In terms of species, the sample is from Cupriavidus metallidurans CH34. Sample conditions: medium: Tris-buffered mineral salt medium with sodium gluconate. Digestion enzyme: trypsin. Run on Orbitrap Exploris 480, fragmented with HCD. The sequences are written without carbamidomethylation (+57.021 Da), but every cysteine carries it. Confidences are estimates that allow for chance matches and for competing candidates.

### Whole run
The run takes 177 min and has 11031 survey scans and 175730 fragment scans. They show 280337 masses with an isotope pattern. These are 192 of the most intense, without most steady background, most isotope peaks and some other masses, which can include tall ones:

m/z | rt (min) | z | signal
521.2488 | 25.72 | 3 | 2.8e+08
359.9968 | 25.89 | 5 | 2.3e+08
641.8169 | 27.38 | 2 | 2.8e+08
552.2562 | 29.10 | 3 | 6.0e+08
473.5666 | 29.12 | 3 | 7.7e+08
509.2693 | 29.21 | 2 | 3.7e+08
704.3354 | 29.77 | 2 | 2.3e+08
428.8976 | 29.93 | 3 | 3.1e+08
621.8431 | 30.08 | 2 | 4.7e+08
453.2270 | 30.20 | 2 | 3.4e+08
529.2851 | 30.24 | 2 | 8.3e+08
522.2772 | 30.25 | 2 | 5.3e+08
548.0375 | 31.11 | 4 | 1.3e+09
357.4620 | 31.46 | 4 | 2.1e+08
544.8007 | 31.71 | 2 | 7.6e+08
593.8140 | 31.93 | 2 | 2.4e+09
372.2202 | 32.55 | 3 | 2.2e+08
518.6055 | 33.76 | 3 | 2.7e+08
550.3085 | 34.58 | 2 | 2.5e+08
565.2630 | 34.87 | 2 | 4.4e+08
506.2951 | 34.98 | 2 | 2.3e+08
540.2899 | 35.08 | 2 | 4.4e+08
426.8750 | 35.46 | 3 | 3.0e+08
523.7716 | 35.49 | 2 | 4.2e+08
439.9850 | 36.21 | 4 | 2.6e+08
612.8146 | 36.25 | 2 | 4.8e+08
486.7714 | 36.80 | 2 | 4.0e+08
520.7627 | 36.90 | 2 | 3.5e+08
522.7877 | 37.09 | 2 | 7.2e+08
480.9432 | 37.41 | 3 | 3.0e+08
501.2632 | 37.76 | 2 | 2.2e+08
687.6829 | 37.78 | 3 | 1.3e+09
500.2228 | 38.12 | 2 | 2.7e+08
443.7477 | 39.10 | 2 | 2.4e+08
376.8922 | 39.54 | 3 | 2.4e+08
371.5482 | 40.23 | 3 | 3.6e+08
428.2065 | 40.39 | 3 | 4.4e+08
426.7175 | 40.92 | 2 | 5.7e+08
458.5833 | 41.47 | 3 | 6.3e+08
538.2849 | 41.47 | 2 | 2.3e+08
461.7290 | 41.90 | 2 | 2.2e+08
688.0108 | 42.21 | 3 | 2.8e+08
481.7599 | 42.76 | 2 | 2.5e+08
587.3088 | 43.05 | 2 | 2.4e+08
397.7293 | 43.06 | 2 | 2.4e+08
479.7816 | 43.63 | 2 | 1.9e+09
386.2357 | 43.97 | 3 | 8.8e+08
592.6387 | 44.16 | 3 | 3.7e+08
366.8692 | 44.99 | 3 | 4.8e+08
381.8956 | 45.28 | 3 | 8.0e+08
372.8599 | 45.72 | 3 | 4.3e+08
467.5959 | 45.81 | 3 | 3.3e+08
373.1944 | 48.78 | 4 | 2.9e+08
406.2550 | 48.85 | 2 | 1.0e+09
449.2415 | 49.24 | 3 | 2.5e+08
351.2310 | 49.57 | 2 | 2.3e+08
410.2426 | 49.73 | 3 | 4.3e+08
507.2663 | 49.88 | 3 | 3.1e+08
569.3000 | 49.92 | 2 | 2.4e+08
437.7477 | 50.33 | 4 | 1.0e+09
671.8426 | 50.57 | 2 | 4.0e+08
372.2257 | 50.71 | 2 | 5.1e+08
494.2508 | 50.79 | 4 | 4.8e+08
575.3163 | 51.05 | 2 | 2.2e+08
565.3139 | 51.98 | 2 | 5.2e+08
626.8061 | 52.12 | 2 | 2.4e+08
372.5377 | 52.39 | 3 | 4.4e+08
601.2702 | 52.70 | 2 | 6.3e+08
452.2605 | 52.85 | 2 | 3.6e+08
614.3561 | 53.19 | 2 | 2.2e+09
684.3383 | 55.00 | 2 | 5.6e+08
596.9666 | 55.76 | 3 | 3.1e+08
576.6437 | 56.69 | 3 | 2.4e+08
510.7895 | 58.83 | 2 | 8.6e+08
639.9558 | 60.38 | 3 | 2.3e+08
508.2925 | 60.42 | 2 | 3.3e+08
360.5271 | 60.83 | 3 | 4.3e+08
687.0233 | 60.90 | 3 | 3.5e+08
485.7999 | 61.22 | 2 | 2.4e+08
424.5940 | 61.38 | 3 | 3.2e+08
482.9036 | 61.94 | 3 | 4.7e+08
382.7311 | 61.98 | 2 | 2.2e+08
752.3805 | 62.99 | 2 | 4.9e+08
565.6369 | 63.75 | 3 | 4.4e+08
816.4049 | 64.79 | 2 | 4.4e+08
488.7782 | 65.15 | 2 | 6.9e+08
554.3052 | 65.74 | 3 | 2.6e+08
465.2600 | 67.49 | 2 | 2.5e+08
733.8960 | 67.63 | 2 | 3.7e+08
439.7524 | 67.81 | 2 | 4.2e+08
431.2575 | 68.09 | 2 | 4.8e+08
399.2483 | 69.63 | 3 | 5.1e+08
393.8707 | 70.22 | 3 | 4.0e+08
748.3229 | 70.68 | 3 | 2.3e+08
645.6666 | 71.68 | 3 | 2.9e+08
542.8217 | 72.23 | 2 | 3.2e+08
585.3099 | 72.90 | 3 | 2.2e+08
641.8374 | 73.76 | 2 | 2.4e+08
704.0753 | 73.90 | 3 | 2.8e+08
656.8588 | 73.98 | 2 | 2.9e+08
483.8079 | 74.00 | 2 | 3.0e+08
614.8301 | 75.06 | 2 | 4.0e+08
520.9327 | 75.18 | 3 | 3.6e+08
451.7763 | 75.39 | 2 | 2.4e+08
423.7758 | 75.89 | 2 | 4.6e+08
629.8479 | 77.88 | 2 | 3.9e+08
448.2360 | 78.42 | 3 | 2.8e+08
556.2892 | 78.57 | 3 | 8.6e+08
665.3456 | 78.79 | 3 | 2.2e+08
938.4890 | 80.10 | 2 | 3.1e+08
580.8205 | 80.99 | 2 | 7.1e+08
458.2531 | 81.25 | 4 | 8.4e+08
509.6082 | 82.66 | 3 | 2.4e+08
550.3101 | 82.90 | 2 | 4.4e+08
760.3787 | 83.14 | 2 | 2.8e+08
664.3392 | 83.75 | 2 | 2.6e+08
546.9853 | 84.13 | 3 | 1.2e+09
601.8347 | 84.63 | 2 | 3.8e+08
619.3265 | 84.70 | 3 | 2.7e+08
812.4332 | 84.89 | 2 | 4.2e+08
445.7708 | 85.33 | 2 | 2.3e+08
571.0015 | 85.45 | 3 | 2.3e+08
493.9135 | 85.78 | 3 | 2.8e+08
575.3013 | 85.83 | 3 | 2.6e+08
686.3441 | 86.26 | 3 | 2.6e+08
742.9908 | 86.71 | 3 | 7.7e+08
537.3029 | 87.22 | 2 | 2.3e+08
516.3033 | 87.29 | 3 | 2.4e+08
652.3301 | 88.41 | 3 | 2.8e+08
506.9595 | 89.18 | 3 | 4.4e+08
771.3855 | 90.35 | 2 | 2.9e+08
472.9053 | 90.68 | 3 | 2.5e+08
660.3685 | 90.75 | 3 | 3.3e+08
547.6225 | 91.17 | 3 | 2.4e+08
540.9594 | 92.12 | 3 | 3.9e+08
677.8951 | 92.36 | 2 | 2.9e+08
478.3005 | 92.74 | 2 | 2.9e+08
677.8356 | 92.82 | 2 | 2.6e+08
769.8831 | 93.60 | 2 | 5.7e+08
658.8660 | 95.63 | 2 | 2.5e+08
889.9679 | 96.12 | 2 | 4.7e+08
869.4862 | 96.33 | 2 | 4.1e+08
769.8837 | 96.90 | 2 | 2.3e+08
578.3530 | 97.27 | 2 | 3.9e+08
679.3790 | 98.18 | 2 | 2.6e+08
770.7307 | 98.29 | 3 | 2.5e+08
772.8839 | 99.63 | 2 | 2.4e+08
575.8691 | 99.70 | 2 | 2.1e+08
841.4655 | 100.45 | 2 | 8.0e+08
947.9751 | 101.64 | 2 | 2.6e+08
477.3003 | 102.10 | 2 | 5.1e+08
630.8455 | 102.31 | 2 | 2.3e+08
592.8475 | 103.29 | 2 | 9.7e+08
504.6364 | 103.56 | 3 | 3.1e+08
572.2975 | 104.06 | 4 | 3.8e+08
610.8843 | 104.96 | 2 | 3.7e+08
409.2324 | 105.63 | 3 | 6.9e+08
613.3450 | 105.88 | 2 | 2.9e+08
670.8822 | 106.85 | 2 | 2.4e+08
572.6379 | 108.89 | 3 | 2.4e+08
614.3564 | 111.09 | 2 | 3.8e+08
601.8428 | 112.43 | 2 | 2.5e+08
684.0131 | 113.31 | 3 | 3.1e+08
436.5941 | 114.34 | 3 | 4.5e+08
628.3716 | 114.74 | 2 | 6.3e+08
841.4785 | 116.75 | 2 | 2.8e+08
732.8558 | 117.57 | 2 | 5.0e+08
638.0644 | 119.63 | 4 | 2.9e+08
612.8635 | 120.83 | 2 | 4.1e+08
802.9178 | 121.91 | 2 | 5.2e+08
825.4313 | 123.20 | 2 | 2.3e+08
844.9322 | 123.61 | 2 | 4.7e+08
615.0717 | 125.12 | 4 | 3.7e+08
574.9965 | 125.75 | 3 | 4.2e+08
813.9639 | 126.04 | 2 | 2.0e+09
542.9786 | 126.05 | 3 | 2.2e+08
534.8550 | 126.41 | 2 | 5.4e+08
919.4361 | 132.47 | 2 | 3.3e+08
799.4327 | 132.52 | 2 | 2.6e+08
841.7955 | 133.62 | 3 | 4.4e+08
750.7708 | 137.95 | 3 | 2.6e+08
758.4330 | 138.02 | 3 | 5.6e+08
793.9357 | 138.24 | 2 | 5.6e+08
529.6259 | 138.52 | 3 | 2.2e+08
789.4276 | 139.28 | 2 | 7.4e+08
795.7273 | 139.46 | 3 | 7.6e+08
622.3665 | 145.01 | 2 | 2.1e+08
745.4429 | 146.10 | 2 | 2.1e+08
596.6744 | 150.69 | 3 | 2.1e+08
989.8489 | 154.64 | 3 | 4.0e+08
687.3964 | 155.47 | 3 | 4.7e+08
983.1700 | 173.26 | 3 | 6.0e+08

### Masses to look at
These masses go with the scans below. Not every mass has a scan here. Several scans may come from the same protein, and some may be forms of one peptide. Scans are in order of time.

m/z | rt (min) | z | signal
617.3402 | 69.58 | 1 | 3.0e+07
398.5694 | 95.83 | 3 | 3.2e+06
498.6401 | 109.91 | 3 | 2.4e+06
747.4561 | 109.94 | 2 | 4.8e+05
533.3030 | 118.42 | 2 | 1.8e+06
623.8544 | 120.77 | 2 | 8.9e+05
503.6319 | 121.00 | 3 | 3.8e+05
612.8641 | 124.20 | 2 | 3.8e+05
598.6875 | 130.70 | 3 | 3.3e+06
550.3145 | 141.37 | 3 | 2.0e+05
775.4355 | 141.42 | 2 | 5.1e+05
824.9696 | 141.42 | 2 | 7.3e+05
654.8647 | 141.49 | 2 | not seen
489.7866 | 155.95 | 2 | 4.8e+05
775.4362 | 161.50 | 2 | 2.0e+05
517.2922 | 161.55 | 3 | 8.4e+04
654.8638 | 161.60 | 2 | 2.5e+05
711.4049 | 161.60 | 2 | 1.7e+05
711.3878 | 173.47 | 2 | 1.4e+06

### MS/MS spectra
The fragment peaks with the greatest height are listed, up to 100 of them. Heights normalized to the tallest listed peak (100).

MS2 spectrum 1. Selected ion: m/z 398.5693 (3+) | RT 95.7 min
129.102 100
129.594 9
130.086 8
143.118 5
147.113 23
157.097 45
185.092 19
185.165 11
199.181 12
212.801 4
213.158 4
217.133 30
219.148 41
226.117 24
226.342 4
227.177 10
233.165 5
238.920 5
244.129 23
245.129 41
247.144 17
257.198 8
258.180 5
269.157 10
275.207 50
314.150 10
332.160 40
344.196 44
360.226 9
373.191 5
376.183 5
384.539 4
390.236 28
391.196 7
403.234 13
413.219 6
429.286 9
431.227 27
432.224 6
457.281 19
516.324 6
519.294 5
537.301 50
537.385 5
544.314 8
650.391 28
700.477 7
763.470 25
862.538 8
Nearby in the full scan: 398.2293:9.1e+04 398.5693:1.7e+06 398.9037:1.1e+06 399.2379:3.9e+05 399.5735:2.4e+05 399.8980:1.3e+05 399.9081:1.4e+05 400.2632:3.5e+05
What each peak is: 129.10 is y(1)-H2O | 129.59 is y(2)-NH3^2 | 130.09 is y(1)-NH3 | 147.11 is y(1) | 157.10 is a(2) | 185.09 is b(2) | 185.17 is internal VL-CO | 199.18 is internal LL-CO | 213.16 is internal VL | 217.13 is internal PF-CO | 219.15 is internal FV-CO | 227.18 is internal LL | 244.13 is internal DK | 245.13 is internal PF | 247.14 is internal FV | 257.20 is y(2)-H2O | 258.18 is y(2)-NH3 | 269.16 is y(4)^2 | 275.21 is y(2) | 314.15 is b(3)-H2O | 332.16 is b(3) | 344.20 is internal PFV | 360.23 is internal FVL | 390.24 is y(3) | 391.20 is internal FDK | 403.23 is a(4) | 413.22 is b(4)-H2O | 431.23 is b(4) | 457.28 is internal PFVL | 519.29 is y(4)-H2O | 537.30 is y(4) | 544.31 is b(5) | 650.39 is y(5) | 763.47 is y(6) | 862.54 is y(7)
Matches:
1) SPFVLLFDKK: 0.99
From: Chaperonin GroEL (groEL, Q1LQS4)

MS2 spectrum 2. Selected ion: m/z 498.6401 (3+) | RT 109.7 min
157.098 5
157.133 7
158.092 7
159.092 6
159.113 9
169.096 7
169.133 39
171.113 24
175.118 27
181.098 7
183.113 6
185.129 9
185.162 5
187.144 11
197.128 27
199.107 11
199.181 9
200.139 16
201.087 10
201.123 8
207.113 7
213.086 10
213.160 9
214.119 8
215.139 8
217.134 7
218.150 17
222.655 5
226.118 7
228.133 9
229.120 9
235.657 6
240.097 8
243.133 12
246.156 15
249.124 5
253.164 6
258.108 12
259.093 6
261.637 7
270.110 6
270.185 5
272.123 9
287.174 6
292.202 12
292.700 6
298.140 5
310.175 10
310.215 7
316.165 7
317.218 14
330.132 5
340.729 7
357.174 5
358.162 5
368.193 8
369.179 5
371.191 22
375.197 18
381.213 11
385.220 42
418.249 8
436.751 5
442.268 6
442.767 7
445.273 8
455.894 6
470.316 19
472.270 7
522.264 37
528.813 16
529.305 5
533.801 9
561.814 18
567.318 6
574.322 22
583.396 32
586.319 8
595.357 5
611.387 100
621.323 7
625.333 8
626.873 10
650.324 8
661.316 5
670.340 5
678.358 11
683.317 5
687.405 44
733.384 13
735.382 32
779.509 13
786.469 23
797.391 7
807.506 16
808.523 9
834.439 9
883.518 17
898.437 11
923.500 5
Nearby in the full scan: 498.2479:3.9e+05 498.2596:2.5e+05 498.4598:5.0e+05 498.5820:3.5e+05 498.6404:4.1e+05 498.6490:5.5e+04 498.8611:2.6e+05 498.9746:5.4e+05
What each peak is: 159.11 is y(3)^2 | 200.14 is y(2)-H2O | 201.12 is y(2)-NH3 | 218.15 is y(2) | 253.16 is b(2)-NH3 | 310.22 is internal LPV | 317.22 is y(3) | 357.17 is internal EQV | 368.19 is b(3)-NH3 | 371.19 is internal LEQ | 385.22 is b(3) | 442.27 is y(8)^2 | 445.27 is y(4) | 574.32 is y(5) | 583.40 is a(5) | 611.39 is b(5) | 687.41 is y(6) | 779.51 is a(7) | 786.47 is y(7) | 807.51 is b(7) | 883.52 is y(8)
Matches:
1) IRDLLPVLEQVAK: 0.99
From: Chaperonin GroEL (groEL, Q1LQS4)

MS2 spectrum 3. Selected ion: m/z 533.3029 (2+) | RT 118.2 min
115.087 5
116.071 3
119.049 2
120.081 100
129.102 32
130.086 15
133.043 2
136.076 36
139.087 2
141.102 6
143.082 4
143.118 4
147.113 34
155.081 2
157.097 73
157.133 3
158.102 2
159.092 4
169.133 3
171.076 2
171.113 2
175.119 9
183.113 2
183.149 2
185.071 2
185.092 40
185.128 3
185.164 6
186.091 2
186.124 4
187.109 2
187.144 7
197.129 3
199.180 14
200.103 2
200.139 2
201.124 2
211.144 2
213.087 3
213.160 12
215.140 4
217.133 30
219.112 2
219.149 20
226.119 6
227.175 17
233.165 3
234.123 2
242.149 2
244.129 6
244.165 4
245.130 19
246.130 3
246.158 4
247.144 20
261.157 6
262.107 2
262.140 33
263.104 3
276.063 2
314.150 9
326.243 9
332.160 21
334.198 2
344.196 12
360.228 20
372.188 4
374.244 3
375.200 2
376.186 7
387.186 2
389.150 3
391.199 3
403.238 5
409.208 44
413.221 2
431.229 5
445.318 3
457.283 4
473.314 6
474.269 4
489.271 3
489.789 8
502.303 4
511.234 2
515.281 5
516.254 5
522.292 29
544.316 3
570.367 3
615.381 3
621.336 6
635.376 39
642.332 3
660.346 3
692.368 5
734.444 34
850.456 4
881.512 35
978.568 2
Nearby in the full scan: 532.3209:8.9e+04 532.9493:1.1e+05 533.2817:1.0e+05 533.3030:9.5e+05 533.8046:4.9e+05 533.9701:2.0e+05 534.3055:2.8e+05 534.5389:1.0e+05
Relative to scan 1, the neutral mass is about 128.09 Da lighter. Recurring here: that scan's b(2), b(3), b(4), b(5) and y(1). Moved by the same mass: scan 1's y(3) to 262.14 (y(2) here), y(4) to 409.21 (y(3) here), y(5) to 522.29 (y(4) here), y(6) to 635.38 (y(5) here), y(7) to 734.44 (y(6) here).
What each peak is: 120.08 is imm. F | 129.10 is y(1)-H2O | 130.09 is y(1)-NH3 | 147.11 is y(1) | 157.10 is a(2) | 158.10 is a(2) isotope | 185.09 is b(2) | 185.16 is internal VL-CO | 199.18 is internal LL-CO | 213.16 is internal VL | 217.13 is internal PF-CO | 219.15 is internal FV-CO | 227.18 is internal LL | 233.17 is internal LF-CO | 244.13 is y(2)-H2O | 245.13 is internal PF | 247.14 is internal FV | 261.16 is internal LF | 262.14 is y(2) | 263.10 is internal FD | 314.15 is b(3)-H2O | 326.24 is internal VLL | 332.16 is b(3) | 344.20 is internal PFV | 360.23 is internal FVL | 374.24 is internal LLF | 376.19 is internal LFD | 391.20 is y(3)-H2O | 409.21 is y(3) | 413.22 is b(4)-H2O | 431.23 is b(4) | 457.28 is internal PFVL | 473.31 is internal FVLL | 489.27 is internal LLFD | 489.79 is y(8)^2 | 522.29 is y(4) | 544.32 is b(5) | 570.37 is internal PFVLL | 635.38 is y(5) | 734.44 is y(6) | 881.51 is y(7) | 978.57 is y(8)
Matches:
1) SPFVLLFDK: 0.99
From: Chaperonin GroEL (groEL, Q1LQS4)

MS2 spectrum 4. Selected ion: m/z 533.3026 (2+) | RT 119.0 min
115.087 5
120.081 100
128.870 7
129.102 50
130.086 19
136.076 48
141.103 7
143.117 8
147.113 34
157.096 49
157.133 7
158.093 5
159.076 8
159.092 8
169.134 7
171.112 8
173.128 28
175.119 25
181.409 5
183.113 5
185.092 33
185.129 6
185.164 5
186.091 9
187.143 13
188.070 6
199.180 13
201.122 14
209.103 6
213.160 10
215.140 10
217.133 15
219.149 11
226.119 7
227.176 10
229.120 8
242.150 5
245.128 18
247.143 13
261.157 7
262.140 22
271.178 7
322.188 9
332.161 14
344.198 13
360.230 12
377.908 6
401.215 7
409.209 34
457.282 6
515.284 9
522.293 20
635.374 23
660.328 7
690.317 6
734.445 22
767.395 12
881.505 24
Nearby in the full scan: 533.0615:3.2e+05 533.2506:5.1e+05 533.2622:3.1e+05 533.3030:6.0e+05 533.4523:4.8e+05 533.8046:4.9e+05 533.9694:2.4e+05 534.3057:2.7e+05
The same precursor as scan 3. The peaks in common include that scan's b(3), y(1), y(2), y(3), y(4), y(5), y(6) and y(7).
What each peak is: 120.08 is imm. F | 129.10 is y(1)-H2O | 130.09 is y(1)-NH3 | 147.11 is y(1) | 157.10 is a(2) | 185.09 is b(2) | 185.16 is internal VL-CO | 199.18 is internal LL-CO | 213.16 is internal VL | 217.13 is internal PF-CO | 219.15 is internal FV-CO | 227.18 is internal LL | 245.13 is internal PF | 247.14 is internal FV | 262.14 is y(2) | 332.16 is b(3) | 344.20 is internal PFV | 360.23 is internal FVL | 409.21 is y(3) | 457.28 is internal PFVL | 522.29 is y(4) | 635.37 is y(5) | 734.45 is y(6) | 881.51 is y(7)
Matches:
1) SPFVLLFDK: 0.99
From: Chaperonin GroEL (groEL, Q1LQS4)

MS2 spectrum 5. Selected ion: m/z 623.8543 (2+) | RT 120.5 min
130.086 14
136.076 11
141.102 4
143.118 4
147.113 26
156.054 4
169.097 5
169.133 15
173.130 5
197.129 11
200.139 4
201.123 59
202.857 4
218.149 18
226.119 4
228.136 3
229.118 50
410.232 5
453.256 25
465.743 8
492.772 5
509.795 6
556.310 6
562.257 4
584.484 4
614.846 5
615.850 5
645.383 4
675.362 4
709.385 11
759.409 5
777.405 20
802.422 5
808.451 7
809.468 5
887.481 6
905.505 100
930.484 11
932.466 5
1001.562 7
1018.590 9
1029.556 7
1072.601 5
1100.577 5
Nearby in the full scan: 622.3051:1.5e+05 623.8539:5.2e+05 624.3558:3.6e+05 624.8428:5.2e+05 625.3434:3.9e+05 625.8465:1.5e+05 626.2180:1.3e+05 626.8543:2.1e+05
What each peak is: 130.09 is y(1)-NH3 | 147.11 is y(1) | 169.13 is internal PV-CO | 197.13 is internal PV | 200.14 is y(2)-H2O | 201.12 is a(2) | 218.15 is y(2) | 229.12 is b(2) | 453.26 is y(8)^2 | 509.80 is y(9)^2 | 614.85 is prec-H2O^2 | 709.39 is y(6) | 802.42 is b(7) | 808.45 is y(7) | 905.51 is y(8) | 930.48 is b(8) | 1001.56 is y(9)-NH3 | 1018.59 is y(9) | 1029.56 is b(9)
Matches:
1) DLLPVLEQVAK and a sodium ion in place of a proton (+21.982 Da), position not fixed by the fragments: 0.90
From: Chaperonin GroEL (groEL, Q1LQS4)

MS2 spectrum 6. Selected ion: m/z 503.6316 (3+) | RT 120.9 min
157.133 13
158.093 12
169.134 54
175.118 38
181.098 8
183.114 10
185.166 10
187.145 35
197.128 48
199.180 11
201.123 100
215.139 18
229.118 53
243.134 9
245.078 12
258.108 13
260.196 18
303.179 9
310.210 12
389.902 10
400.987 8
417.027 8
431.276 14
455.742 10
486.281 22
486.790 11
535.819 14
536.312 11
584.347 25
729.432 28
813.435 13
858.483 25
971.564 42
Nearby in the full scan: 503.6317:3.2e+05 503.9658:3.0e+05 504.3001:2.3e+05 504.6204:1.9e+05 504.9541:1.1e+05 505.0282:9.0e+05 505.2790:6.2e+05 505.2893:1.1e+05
Compared with scan 5, the neutral mass is about 262.18 Da heavier. Shared peaks include scan 5's b(2). Shifted by that mass, divided by the ion's charge: that scan's y(6) to 971.56 (y(9) here), y(8)^2 to 584.35 (y(11)^2 here).
What each peak is: 158.09 is y(1)-NH3 | 169.13 is internal PV-CO | 175.12 is y(1) | 197.13 is internal PV | 201.12 is a(2) | 215.14 is internal LE-CO | 229.12 is b(2) | 243.13 is internal LE | 258.11 is internal EQ | 303.18 is y(3) | 310.21 is internal LPV | 389.90 is y(11)^3 | 431.28 is y(4) | 486.28 is y(9)^2 | 535.82 is y(10)^2 | 584.35 is y(11)^2 | 729.43 is y(7) | 858.48 is y(8) | 971.56 is y(9)
Matches:
1) DLLPVLEQVAKAGR: 0.99
From: Chaperonin GroEL (groEL, Q1LQS4)

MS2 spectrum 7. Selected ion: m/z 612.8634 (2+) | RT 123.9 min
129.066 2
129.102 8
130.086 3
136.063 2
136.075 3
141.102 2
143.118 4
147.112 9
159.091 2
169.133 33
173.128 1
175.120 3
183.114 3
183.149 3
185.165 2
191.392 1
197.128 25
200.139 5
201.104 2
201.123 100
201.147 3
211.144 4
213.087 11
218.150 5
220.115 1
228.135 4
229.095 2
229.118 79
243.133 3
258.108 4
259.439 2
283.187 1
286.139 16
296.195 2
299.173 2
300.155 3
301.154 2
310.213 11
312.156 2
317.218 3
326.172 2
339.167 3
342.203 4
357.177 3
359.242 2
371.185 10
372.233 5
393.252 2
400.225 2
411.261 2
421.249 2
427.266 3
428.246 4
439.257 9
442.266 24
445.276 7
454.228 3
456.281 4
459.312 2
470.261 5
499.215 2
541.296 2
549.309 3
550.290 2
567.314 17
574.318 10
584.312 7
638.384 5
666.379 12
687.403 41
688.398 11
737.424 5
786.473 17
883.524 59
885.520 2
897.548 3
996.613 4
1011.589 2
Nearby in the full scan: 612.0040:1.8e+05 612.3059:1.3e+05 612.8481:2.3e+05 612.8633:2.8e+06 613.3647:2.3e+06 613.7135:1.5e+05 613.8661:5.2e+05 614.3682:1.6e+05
Compared with scan 5, this peptide measures about 21.98 Da lighter. Shared peaks include scan 5's b(2), y(1) and y(2). Moved by the same mass, divided by the ion's charge: scan 5's y(6) to 687.40, y(7) to 786.47, y(8) to 883.52, y(8)^2 to 442.27, y(9) to 996.61.
What each peak is: 129.10 is y(1)-H2O | 130.09 is y(1)-NH3 | 147.11 is y(1) | 169.13 is internal PV-CO | 183.15 is internal LP-CO | 197.13 is internal PV | 200.14 is y(2)-H2O | 201.12 is a(2) | 211.14 is internal LP | 218.15 is y(2) | 228.14 is internal QV | 229.12 is b(2) | 243.13 is internal LE | 258.11 is internal EQ | 299.17 is internal QVA | 310.21 is internal LPV | 317.22 is y(3) | 339.17 is internal EQV-H2O | 342.20 is b(3) | 357.18 is internal EQV | 411.26 is a(4) | 421.25 is b(4)-H2O | 427.27 is y(4)-H2O | 428.25 is y(4)-NH3 | 439.26 is b(4) | 442.27 is y(8)^2 | 445.28 is y(4) | 470.26 is internal VLEQ | 567.31 is internal PVLEQ | 574.32 is y(5) | 666.38 is internal PVLEQV | 687.40 is y(6) | 786.47 is y(7) | 883.52 is y(8) | 996.61 is y(9)
Matches:
1) DLLPVLEQVAK: 0.99
From: Chaperonin GroEL (groEL, Q1LQS4)

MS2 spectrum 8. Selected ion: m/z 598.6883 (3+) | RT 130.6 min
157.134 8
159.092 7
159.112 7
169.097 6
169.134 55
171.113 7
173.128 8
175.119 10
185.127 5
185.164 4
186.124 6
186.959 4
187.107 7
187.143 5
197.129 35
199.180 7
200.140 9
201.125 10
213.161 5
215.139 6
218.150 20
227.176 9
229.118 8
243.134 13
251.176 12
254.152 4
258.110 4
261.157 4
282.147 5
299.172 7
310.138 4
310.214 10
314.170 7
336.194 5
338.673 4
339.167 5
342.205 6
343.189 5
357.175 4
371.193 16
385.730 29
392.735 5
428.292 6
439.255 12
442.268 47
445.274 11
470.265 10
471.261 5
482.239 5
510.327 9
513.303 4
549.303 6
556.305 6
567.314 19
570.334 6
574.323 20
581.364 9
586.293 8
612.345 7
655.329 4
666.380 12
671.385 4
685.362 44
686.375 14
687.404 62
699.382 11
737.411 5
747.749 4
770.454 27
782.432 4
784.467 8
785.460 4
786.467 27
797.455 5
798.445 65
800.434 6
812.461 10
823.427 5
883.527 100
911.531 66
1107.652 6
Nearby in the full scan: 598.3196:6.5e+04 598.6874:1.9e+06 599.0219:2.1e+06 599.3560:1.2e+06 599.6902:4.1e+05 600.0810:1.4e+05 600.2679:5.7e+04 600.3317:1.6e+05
Relative to scan 2, this peptide measures about 300.14 Da heavier. The peaks in common include scan 2's y(2), y(3)^2, y(4), y(5), y(6), y(7), y(8) and y(8)^2. Moved by the same mass: that scan's b(3) to 685.36 (b(6) here), b(5) to 911.53 (b(8) here), b(7) to 1107.65 (b(10) here).
What each peak is: 159.11 is y(3)^2 | 169.10 is b(2)-H2O | 169.13 is internal PV-CO | 171.11 is internal VA | 185.16 is internal VL-CO | 187.11 is b(2) | 197.13 is internal PV | 199.18 is internal LL-CO | 200.14 is y(2)-H2O | 201.13 is y(2)-NH3 | 213.16 is internal VL | 215.14 is internal LE-CO | 218.15 is y(2) | 227.18 is internal LL | 229.12 is internal DL | 243.13 is internal LE | 258.11 is internal EQ | 299.17 is internal QVA | 310.21 is internal LPV | 339.17 is internal EQV-H2O | 342.21 is internal DLL | 343.19 is b(6)^2 | 357.18 is internal EQV | 371.19 is internal LEQ | 439.26 is internal DLLP | 442.27 is y(8)^2 | 445.27 is y(4) | 470.27 is internal VLEQ | 556.31 is y(5)-H2O | 567.31 is internal PVLEQ | 570.33 is b(5) | 574.32 is y(5) | 666.38 is b(12)-H2O^2 | 685.36 is b(6) | 687.40 is y(6) | 770.45 is a(7) | 786.47 is y(7) | 798.45 is b(7) | 883.53 is y(8) | 911.53 is b(8) | 1107.65 is b(10)
Matches:
1) VSNIRDLLPVLEQVAK: 0.99
From: Chaperonin GroEL (groEL, Q1LQS4)

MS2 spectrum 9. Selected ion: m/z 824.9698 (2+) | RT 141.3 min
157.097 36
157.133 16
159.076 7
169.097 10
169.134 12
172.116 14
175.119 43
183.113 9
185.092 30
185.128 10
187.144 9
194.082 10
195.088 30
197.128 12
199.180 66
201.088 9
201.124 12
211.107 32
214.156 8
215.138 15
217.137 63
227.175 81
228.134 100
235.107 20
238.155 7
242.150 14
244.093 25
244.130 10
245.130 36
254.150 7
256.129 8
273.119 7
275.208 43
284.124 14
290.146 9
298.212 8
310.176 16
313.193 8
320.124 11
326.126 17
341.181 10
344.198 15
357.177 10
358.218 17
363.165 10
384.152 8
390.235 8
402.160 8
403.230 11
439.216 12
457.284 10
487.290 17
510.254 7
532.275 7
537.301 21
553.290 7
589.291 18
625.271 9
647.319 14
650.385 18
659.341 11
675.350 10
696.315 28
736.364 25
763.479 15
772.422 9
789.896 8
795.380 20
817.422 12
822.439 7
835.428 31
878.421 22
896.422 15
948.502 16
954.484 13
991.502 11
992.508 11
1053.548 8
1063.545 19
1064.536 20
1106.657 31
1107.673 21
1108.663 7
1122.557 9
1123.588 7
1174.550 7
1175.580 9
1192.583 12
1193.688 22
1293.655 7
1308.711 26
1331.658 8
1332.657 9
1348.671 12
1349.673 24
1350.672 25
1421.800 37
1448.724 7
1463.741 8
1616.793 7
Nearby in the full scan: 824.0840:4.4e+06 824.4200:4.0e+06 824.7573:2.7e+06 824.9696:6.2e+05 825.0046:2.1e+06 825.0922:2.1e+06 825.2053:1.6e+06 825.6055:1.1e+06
Compared with scan 1, the neutral mass is about 455.24 Da heavier. Shared peaks include that scan's y(2), y(3), y(4) and y(5).
What each peak is: 211.11 is b(2)-NH3 | 228.13 is b(2) | 275.21 is y(2) | 344.20 is internal PFV | 357.18 is internal QLD | 390.24 is y(3) | 439.22 is b(4)-NH3 | 537.30 is y(4) | 650.39 is y(5) | 1106.66 is y(9) | 1193.69 is y(10) | 1308.71 is y(11) | 1421.80 is y(12)
Matches:
1) VQLDSPFVLLFDKK: 0.99
From: Chaperonin GroEL (groEL, Q1LQS4)

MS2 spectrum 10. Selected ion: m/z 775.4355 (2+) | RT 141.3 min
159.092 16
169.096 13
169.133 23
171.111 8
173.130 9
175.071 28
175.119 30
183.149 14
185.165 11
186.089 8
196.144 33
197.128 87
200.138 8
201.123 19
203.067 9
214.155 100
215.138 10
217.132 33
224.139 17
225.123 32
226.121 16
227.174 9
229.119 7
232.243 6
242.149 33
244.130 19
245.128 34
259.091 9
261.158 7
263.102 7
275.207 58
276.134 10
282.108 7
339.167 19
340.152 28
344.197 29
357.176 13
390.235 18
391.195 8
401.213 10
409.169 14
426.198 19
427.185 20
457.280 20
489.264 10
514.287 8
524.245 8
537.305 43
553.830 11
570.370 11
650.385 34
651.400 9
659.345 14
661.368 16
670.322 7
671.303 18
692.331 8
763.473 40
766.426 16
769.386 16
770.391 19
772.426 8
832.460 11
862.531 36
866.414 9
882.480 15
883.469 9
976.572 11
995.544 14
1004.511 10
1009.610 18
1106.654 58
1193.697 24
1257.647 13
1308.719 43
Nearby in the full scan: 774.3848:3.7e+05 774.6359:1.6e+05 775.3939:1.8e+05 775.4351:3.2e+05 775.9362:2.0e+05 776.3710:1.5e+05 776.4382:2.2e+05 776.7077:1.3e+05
Relative to scan 9, this peptide measures about 99.07 Da lighter. The two peak together, so the shorter may have broken off the longer in the ion source. The peaks in common include scan 9's y(2), y(3), y(4), y(5), y(9), y(10) and y(11).
What each peak is: 175.07 is internal DS-CO | 201.12 is internal LD-CO | 203.07 is internal DS | 214.16 is a(2) | 217.13 is internal PF-CO | 224.14 is b(2)-H2O | 225.12 is b(2)-NH3 | 227.17 is internal LL | 229.12 is internal LD | 242.15 is b(2) | 244.13 is internal DK | 245.13 is internal PF | 261.16 is internal LF | 263.10 is internal FD | 275.21 is y(2) | 339.17 is b(3)-H2O | 340.15 is b(3)-NH3 | 344.20 is internal PFV | 357.18 is b(3) | 390.24 is y(3) | 391.20 is internal FDK | 426.20 is b(4)-H2O | 427.19 is b(4)-NH3 | 457.28 is internal PFVL | 524.25 is b(5)-NH3 | 537.31 is y(4) | 553.83 is y(9)^2 | 650.39 is y(5) | 670.32 is b(6)-H2O | 671.30 is b(6)-NH3 | 763.47 is y(6) | 766.43 is prec-H2O^2 | 769.39 is b(7)-H2O | 862.53 is y(7) | 882.48 is b(8)-H2O | 883.47 is b(8)-NH3 | 995.54 is b(9)-H2O | 1009.61 is y(8) | 1106.65 is y(9) | 1193.70 is y(10) | 1257.65 is b(11)-H2O | 1308.72 is y(11)
Matches:
1) QLDSPFVLLFDKK: 0.99
From: Chaperonin GroEL (groEL, Q1LQS4)

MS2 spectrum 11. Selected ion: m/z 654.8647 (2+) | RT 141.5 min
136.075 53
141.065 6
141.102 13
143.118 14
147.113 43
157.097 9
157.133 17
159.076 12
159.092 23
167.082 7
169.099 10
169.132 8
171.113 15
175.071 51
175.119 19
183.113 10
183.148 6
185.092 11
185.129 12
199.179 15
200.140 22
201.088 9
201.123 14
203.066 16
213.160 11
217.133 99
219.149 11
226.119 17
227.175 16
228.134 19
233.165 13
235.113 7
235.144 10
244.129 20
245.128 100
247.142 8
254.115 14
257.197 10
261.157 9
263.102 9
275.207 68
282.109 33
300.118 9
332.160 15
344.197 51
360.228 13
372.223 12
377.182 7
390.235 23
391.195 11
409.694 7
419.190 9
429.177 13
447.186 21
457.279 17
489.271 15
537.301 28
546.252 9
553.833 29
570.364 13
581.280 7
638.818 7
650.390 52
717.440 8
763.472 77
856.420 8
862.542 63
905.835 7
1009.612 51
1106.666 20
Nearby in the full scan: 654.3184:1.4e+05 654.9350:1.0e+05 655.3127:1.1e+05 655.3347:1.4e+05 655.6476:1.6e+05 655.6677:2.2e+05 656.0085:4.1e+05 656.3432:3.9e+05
Compared with scan 1, this peptide measures about 115.03 Da heavier. Shared peaks include that scan's y(1), y(2), y(3), y(4), y(5), y(6) and y(7). Moved by the same mass: scan 1's b(2) to 300.12 (b(3) here), b(3) to 447.19 (b(4) here), b(4) to 546.25 (b(5) here).
What each peak is: 147.11 is y(1) | 157.10 is internal SP-CO | 167.08 is internal SP-H2O | 175.07 is a(2) | 185.09 is internal SP | 199.18 is internal LL-CO | 203.07 is b(2) | 213.16 is internal VL | 217.13 is internal PF-CO | 219.15 is internal FV-CO | 227.18 is internal LL | 233.17 is internal LF-CO | 244.13 is internal DK | 245.13 is internal PF | 247.14 is internal FV | 257.20 is y(2)-H2O | 261.16 is internal LF | 263.10 is internal FD | 275.21 is y(2) | 282.11 is b(3)-H2O | 300.12 is b(3) | 332.16 is internal SPF | 344.20 is internal PFV | 360.23 is internal FVL | 372.22 is y(3)-H2O | 390.24 is y(3) | 391.20 is internal FDK | 419.19 is a(4) | 429.18 is b(4)-H2O | 447.19 is b(4) | 457.28 is internal PFVL | 489.27 is internal LLFD | 537.30 is y(4) | 546.25 is b(5) | 553.83 is y(9)^2 | 570.36 is internal PFVLL | 650.39 is y(5) | 763.47 is y(6) | 862.54 is y(7) | 1009.61 is y(8) | 1106.67 is y(9)
Matches:
1) DSPFVLLFDKK: 0.99
From: Chaperonin GroEL (groEL, Q1LQS4)

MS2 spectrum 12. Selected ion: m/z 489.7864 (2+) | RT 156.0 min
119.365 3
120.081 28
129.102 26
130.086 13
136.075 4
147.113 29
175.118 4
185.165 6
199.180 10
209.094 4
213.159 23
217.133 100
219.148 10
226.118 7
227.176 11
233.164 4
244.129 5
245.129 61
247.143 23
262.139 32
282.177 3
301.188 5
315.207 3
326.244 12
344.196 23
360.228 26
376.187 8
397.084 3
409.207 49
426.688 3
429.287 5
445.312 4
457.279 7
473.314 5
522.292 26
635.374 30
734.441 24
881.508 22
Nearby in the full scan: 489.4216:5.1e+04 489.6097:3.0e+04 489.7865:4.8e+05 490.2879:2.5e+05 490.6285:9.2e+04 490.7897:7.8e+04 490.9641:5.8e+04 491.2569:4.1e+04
Relative to scan 4, the neutral mass is about 87.03 Da lighter. Recurring here: scan 4's y(1), y(2), y(3), y(4), y(5), y(6) and y(7). Moved by the same mass: that scan's b(3) to 245.13 (b(2) here).
What each peak is: 120.08 is imm. F | 129.10 is y(1)-H2O | 130.09 is y(1)-NH3 | 147.11 is y(1) | 185.17 is internal VL-CO | 199.18 is internal LL-CO | 213.16 is internal VL | 217.13 is a(2) | 219.15 is internal FV-CO | 227.18 is internal LL | 244.13 is y(2)-H2O | 245.13 is b(2) | 247.14 is internal FV | 262.14 is y(2) | 326.24 is internal VLL | 344.20 is b(3) | 360.23 is internal FVL | 376.19 is internal LFD | 409.21 is y(3) | 429.29 is a(4) | 457.28 is b(4) | 473.31 is internal FVLL | 522.29 is y(4) | 635.37 is y(5) | 734.44 is y(6) | 881.51 is y(7)
Matches:
1) PFVLLFDK: 0.99
From: Chaperonin GroEL (groEL, Q1LQS4)

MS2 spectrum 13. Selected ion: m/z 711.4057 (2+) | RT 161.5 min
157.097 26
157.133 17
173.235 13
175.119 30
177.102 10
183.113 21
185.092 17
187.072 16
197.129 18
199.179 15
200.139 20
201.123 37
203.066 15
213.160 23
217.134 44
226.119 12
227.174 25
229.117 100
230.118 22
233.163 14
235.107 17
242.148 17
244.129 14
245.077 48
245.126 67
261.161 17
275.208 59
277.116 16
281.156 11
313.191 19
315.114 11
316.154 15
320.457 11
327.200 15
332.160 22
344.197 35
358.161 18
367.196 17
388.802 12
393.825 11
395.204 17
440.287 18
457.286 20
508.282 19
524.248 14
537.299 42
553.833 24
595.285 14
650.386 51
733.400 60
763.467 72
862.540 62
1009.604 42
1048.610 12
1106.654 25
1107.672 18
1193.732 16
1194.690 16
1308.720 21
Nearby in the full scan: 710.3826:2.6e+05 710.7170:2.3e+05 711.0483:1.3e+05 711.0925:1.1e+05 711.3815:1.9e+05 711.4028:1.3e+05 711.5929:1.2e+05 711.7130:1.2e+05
Against scan 11, this peptide measures about 113.08 Da heavier. Shared peaks include that scan's y(2), y(4), y(5), y(6), y(7), y(8), y(9) and y(9)^2. Moved by the same mass: scan 11's b(2) to 316.15 (b(3) here).
What each peak is: 201.12 is a(2) | 229.12 is b(2) | 275.21 is y(2) | 316.15 is b(3) | 332.16 is internal SPF | 344.20 is internal PFV | 537.30 is y(4) | 553.83 is y(9)^2 | 650.39 is y(5) | 763.47 is y(6) | 862.54 is y(7) | 1009.60 is y(8) | 1106.65 is y(9) | 1308.72 is y(11)
Matches:
1) LDSPFVLLFDKK: 0.99
From: Chaperonin GroEL (groEL, Q1LQS4)

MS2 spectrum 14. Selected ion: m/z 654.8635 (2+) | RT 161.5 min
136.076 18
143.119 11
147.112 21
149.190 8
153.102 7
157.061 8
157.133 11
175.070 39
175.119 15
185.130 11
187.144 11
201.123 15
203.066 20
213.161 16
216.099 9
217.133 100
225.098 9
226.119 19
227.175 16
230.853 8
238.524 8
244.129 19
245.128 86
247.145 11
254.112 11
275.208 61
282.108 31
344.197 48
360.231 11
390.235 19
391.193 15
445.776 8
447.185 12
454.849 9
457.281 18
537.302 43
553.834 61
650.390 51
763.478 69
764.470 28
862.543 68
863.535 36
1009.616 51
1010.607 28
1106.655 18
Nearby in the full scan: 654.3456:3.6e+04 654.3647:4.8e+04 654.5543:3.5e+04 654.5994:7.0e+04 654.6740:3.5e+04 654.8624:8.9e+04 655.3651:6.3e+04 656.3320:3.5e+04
The same precursor as scan 11, but 20 min later. Shared peaks include scan 11's y(3), y(4), y(5), y(6), y(7), y(8), y(9) and y(9)^2.
What each peak is: 147.11 is y(1) | 175.07 is a(2) | 203.07 is b(2) | 213.16 is internal VL | 217.13 is internal PF-CO | 227.18 is internal LL | 244.13 is internal DK | 245.13 is internal PF | 247.15 is internal FV | 275.21 is y(2) | 282.11 is b(3)-H2O | 344.20 is internal PFV | 360.23 is internal FVL | 390.24 is y(3) | 447.19 is b(4) | 457.28 is internal PFVL | 537.30 is y(4) | 553.83 is y(9)^2 | 650.39 is y(5) | 763.48 is y(6) | 862.54 is y(7) | 1009.62 is y(8) | 1106.66 is y(9)
Matches:
1) DSPFVLLFDKK: 0.99
From: Chaperonin GroEL (groEL, Q1LQS4)

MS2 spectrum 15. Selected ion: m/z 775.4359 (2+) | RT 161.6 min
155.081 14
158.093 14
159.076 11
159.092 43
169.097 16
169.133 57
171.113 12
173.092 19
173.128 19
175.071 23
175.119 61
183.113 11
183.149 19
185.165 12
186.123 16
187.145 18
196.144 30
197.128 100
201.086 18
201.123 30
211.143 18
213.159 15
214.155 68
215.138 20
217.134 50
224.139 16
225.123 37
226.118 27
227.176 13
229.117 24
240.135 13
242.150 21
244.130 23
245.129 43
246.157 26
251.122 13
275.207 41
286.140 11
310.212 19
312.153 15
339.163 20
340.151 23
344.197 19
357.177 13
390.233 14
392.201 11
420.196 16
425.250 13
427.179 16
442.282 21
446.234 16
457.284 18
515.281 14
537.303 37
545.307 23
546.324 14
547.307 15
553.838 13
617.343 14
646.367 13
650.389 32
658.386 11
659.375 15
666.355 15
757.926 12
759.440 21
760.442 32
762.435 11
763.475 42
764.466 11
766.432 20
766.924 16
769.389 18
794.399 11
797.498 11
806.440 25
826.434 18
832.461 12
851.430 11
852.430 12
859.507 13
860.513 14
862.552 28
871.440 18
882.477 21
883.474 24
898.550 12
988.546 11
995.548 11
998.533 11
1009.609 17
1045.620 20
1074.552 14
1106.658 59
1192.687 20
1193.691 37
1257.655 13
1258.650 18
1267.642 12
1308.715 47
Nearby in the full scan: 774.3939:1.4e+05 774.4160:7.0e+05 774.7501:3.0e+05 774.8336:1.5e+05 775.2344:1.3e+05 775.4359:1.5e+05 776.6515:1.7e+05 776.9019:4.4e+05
Same precursor as scan 10, but 20 min later. The peaks in common include scan 10's y(4), y(5), y(6), y(8), y(9), y(9)^2, y(10) and y(11).
What each peak is: 214.16 is a(2) | 224.14 is b(2)-H2O | 225.12 is b(2)-NH3 | 242.15 is b(2) | 275.21 is y(2) | 339.16 is b(3)-H2O | 340.15 is b(3)-NH3 | 344.20 is internal PFV | 357.18 is b(3) | 390.23 is y(3) | 427.18 is b(4)-NH3 | 457.28 is internal PFVL | 537.30 is y(4) | 553.84 is y(9)^2 | 650.39 is y(5) | 763.48 is y(6) | 766.43 is prec-H2O^2 | 766.92 is prec-NH3^2 | 769.39 is b(7)-H2O | 862.55 is y(7) | 882.48 is b(8)-H2O | 995.55 is b(9)-H2O | 1009.61 is y(8) | 1106.66 is y(9) | 1193.69 is y(10) | 1257.66 is b(11)-H2O | 1258.65 is b(11)-NH3 | 1308.72 is y(11)
Matches:
1) QLDSPFVLLFDKK: 0.99
From: Chaperonin GroEL (groEL, Q1LQS4)

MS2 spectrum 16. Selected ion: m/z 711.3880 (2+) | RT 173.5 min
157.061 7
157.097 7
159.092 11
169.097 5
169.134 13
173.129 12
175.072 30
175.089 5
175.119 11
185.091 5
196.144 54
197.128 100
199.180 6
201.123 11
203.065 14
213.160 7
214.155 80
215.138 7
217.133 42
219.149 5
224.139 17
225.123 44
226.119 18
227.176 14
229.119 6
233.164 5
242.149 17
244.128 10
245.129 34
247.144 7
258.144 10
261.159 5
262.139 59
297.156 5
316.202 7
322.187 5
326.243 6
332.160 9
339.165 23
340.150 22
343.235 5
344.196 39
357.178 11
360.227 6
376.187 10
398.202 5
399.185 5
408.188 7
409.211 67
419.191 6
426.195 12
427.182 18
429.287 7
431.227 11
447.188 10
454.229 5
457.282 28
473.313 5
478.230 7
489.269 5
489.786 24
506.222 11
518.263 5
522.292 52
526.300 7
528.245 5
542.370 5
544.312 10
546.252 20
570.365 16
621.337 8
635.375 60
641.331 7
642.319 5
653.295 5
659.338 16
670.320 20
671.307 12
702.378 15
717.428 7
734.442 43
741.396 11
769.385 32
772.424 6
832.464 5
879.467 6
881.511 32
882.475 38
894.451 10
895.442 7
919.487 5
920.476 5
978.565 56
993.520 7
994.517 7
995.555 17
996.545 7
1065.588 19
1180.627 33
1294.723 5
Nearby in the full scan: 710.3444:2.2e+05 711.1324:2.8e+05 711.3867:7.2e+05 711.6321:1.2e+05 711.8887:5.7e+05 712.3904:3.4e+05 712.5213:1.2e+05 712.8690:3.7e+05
Compared with scan 10, this peptide measures about 128.10 Da lighter. Recurring here: scan 10's b(2) and b(3). Shifted by that mass: scan 10's y(3) to 262.14 (y(2) here), y(4) to 409.21 (y(3) here), y(5) to 522.29 (y(4) here), y(6) to 635.38 (y(5) here), y(7) to 734.44 (y(6) here).
What each peak is: 157.10 is internal SP-CO | 175.07 is internal DS-CO | 185.09 is internal SP | 199.18 is internal LL-CO | 201.12 is internal LD-CO | 203.07 is internal DS | 213.16 is internal VL | 214.16 is a(2) | 217.13 is internal PF-CO | 219.15 is internal FV-CO | 224.14 is b(2)-H2O | 225.12 is b(2)-NH3 | 227.18 is internal LL | 229.12 is internal LD | 233.16 is internal LF-CO | 242.15 is b(2) | 244.13 is y(2)-H2O | 245.13 is internal PF | 247.14 is internal FV | 261.16 is internal LF | 262.14 is y(2) | 326.24 is internal VLL | 332.16 is internal SPF | 339.17 is b(3)-H2O | 340.15 is b(3)-NH3 | 344.20 is internal PFV | 357.18 is b(3) | 360.23 is internal FVL | 376.19 is internal LFD | 409.21 is y(3) | 426.20 is b(4)-H2O | 427.18 is b(4)-NH3 | 431.23 is internal SPFV | 447.19 is internal DSPF | 457.28 is internal PFVL | 473.31 is internal FVLL | 489.27 is internal LLFD | 489.79 is y(8)^2 | 522.29 is y(4) | 570.37 is internal PFVLL | 635.38 is y(5) | 670.32 is b(6)-H2O | 671.31 is b(6)-NH3 | 702.38 is prec-H2O^2 | 717.43 is internal PFVLLF | 734.44 is y(6) | 769.39 is b(7)-H2O | 881.51 is y(7) | 882.48 is b(8)-H2O | 978.57 is y(8) | 995.56 is b(9)-H2O | 996.55 is b(9)-NH3 | 1065.59 is y(9) | 1180.63 is y(10)
Matches:
1) QLDSPFVLLFDK: 0.99
From: Chaperonin GroEL (groEL, Q1LQS4)

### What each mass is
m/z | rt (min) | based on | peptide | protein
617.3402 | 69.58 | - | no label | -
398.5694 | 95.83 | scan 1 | SPFVLLFDKK | groEL
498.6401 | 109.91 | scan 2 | IRDLLPVLEQVAK | groEL
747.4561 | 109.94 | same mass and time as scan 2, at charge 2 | IRDLLPVLEQVAK | groEL
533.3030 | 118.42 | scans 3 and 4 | SPFVLLFDK | groEL
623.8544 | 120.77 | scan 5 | DLLPVLEQVAK with a sodium ion in place of a proton (+21.982 Da); the site is not settled | groEL
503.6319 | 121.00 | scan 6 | DLLPVLEQVAKAGR | groEL
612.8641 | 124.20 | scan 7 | DLLPVLEQVAK | groEL
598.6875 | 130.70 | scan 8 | VSNIRDLLPVLEQVAK | groEL
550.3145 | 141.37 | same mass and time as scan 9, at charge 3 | VQLDSPFVLLFDKK | groEL
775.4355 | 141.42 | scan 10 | QLDSPFVLLFDKK | groEL
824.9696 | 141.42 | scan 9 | VQLDSPFVLLFDKK | groEL
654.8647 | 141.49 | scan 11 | DSPFVLLFDKK | groEL
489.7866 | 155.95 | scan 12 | PFVLLFDK | groEL
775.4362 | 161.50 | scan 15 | QLDSPFVLLFDKK | groEL
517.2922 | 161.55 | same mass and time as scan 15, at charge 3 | QLDSPFVLLFDKK | groEL
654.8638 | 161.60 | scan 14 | DSPFVLLFDKK | groEL
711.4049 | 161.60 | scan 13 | LDSPFVLLFDKK | groEL
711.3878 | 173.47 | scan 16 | QLDSPFVLLFDK | groEL

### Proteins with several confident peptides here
- Scans 1, 2, 3, 4, 5, 6, 7, 8, 9, 10, 11, 12, 13, 14, 15 and 16: 12 peptides of Chaperonin GroEL (groEL, Q1LQS4). These scans cover residues 213-245 of its 547 residues.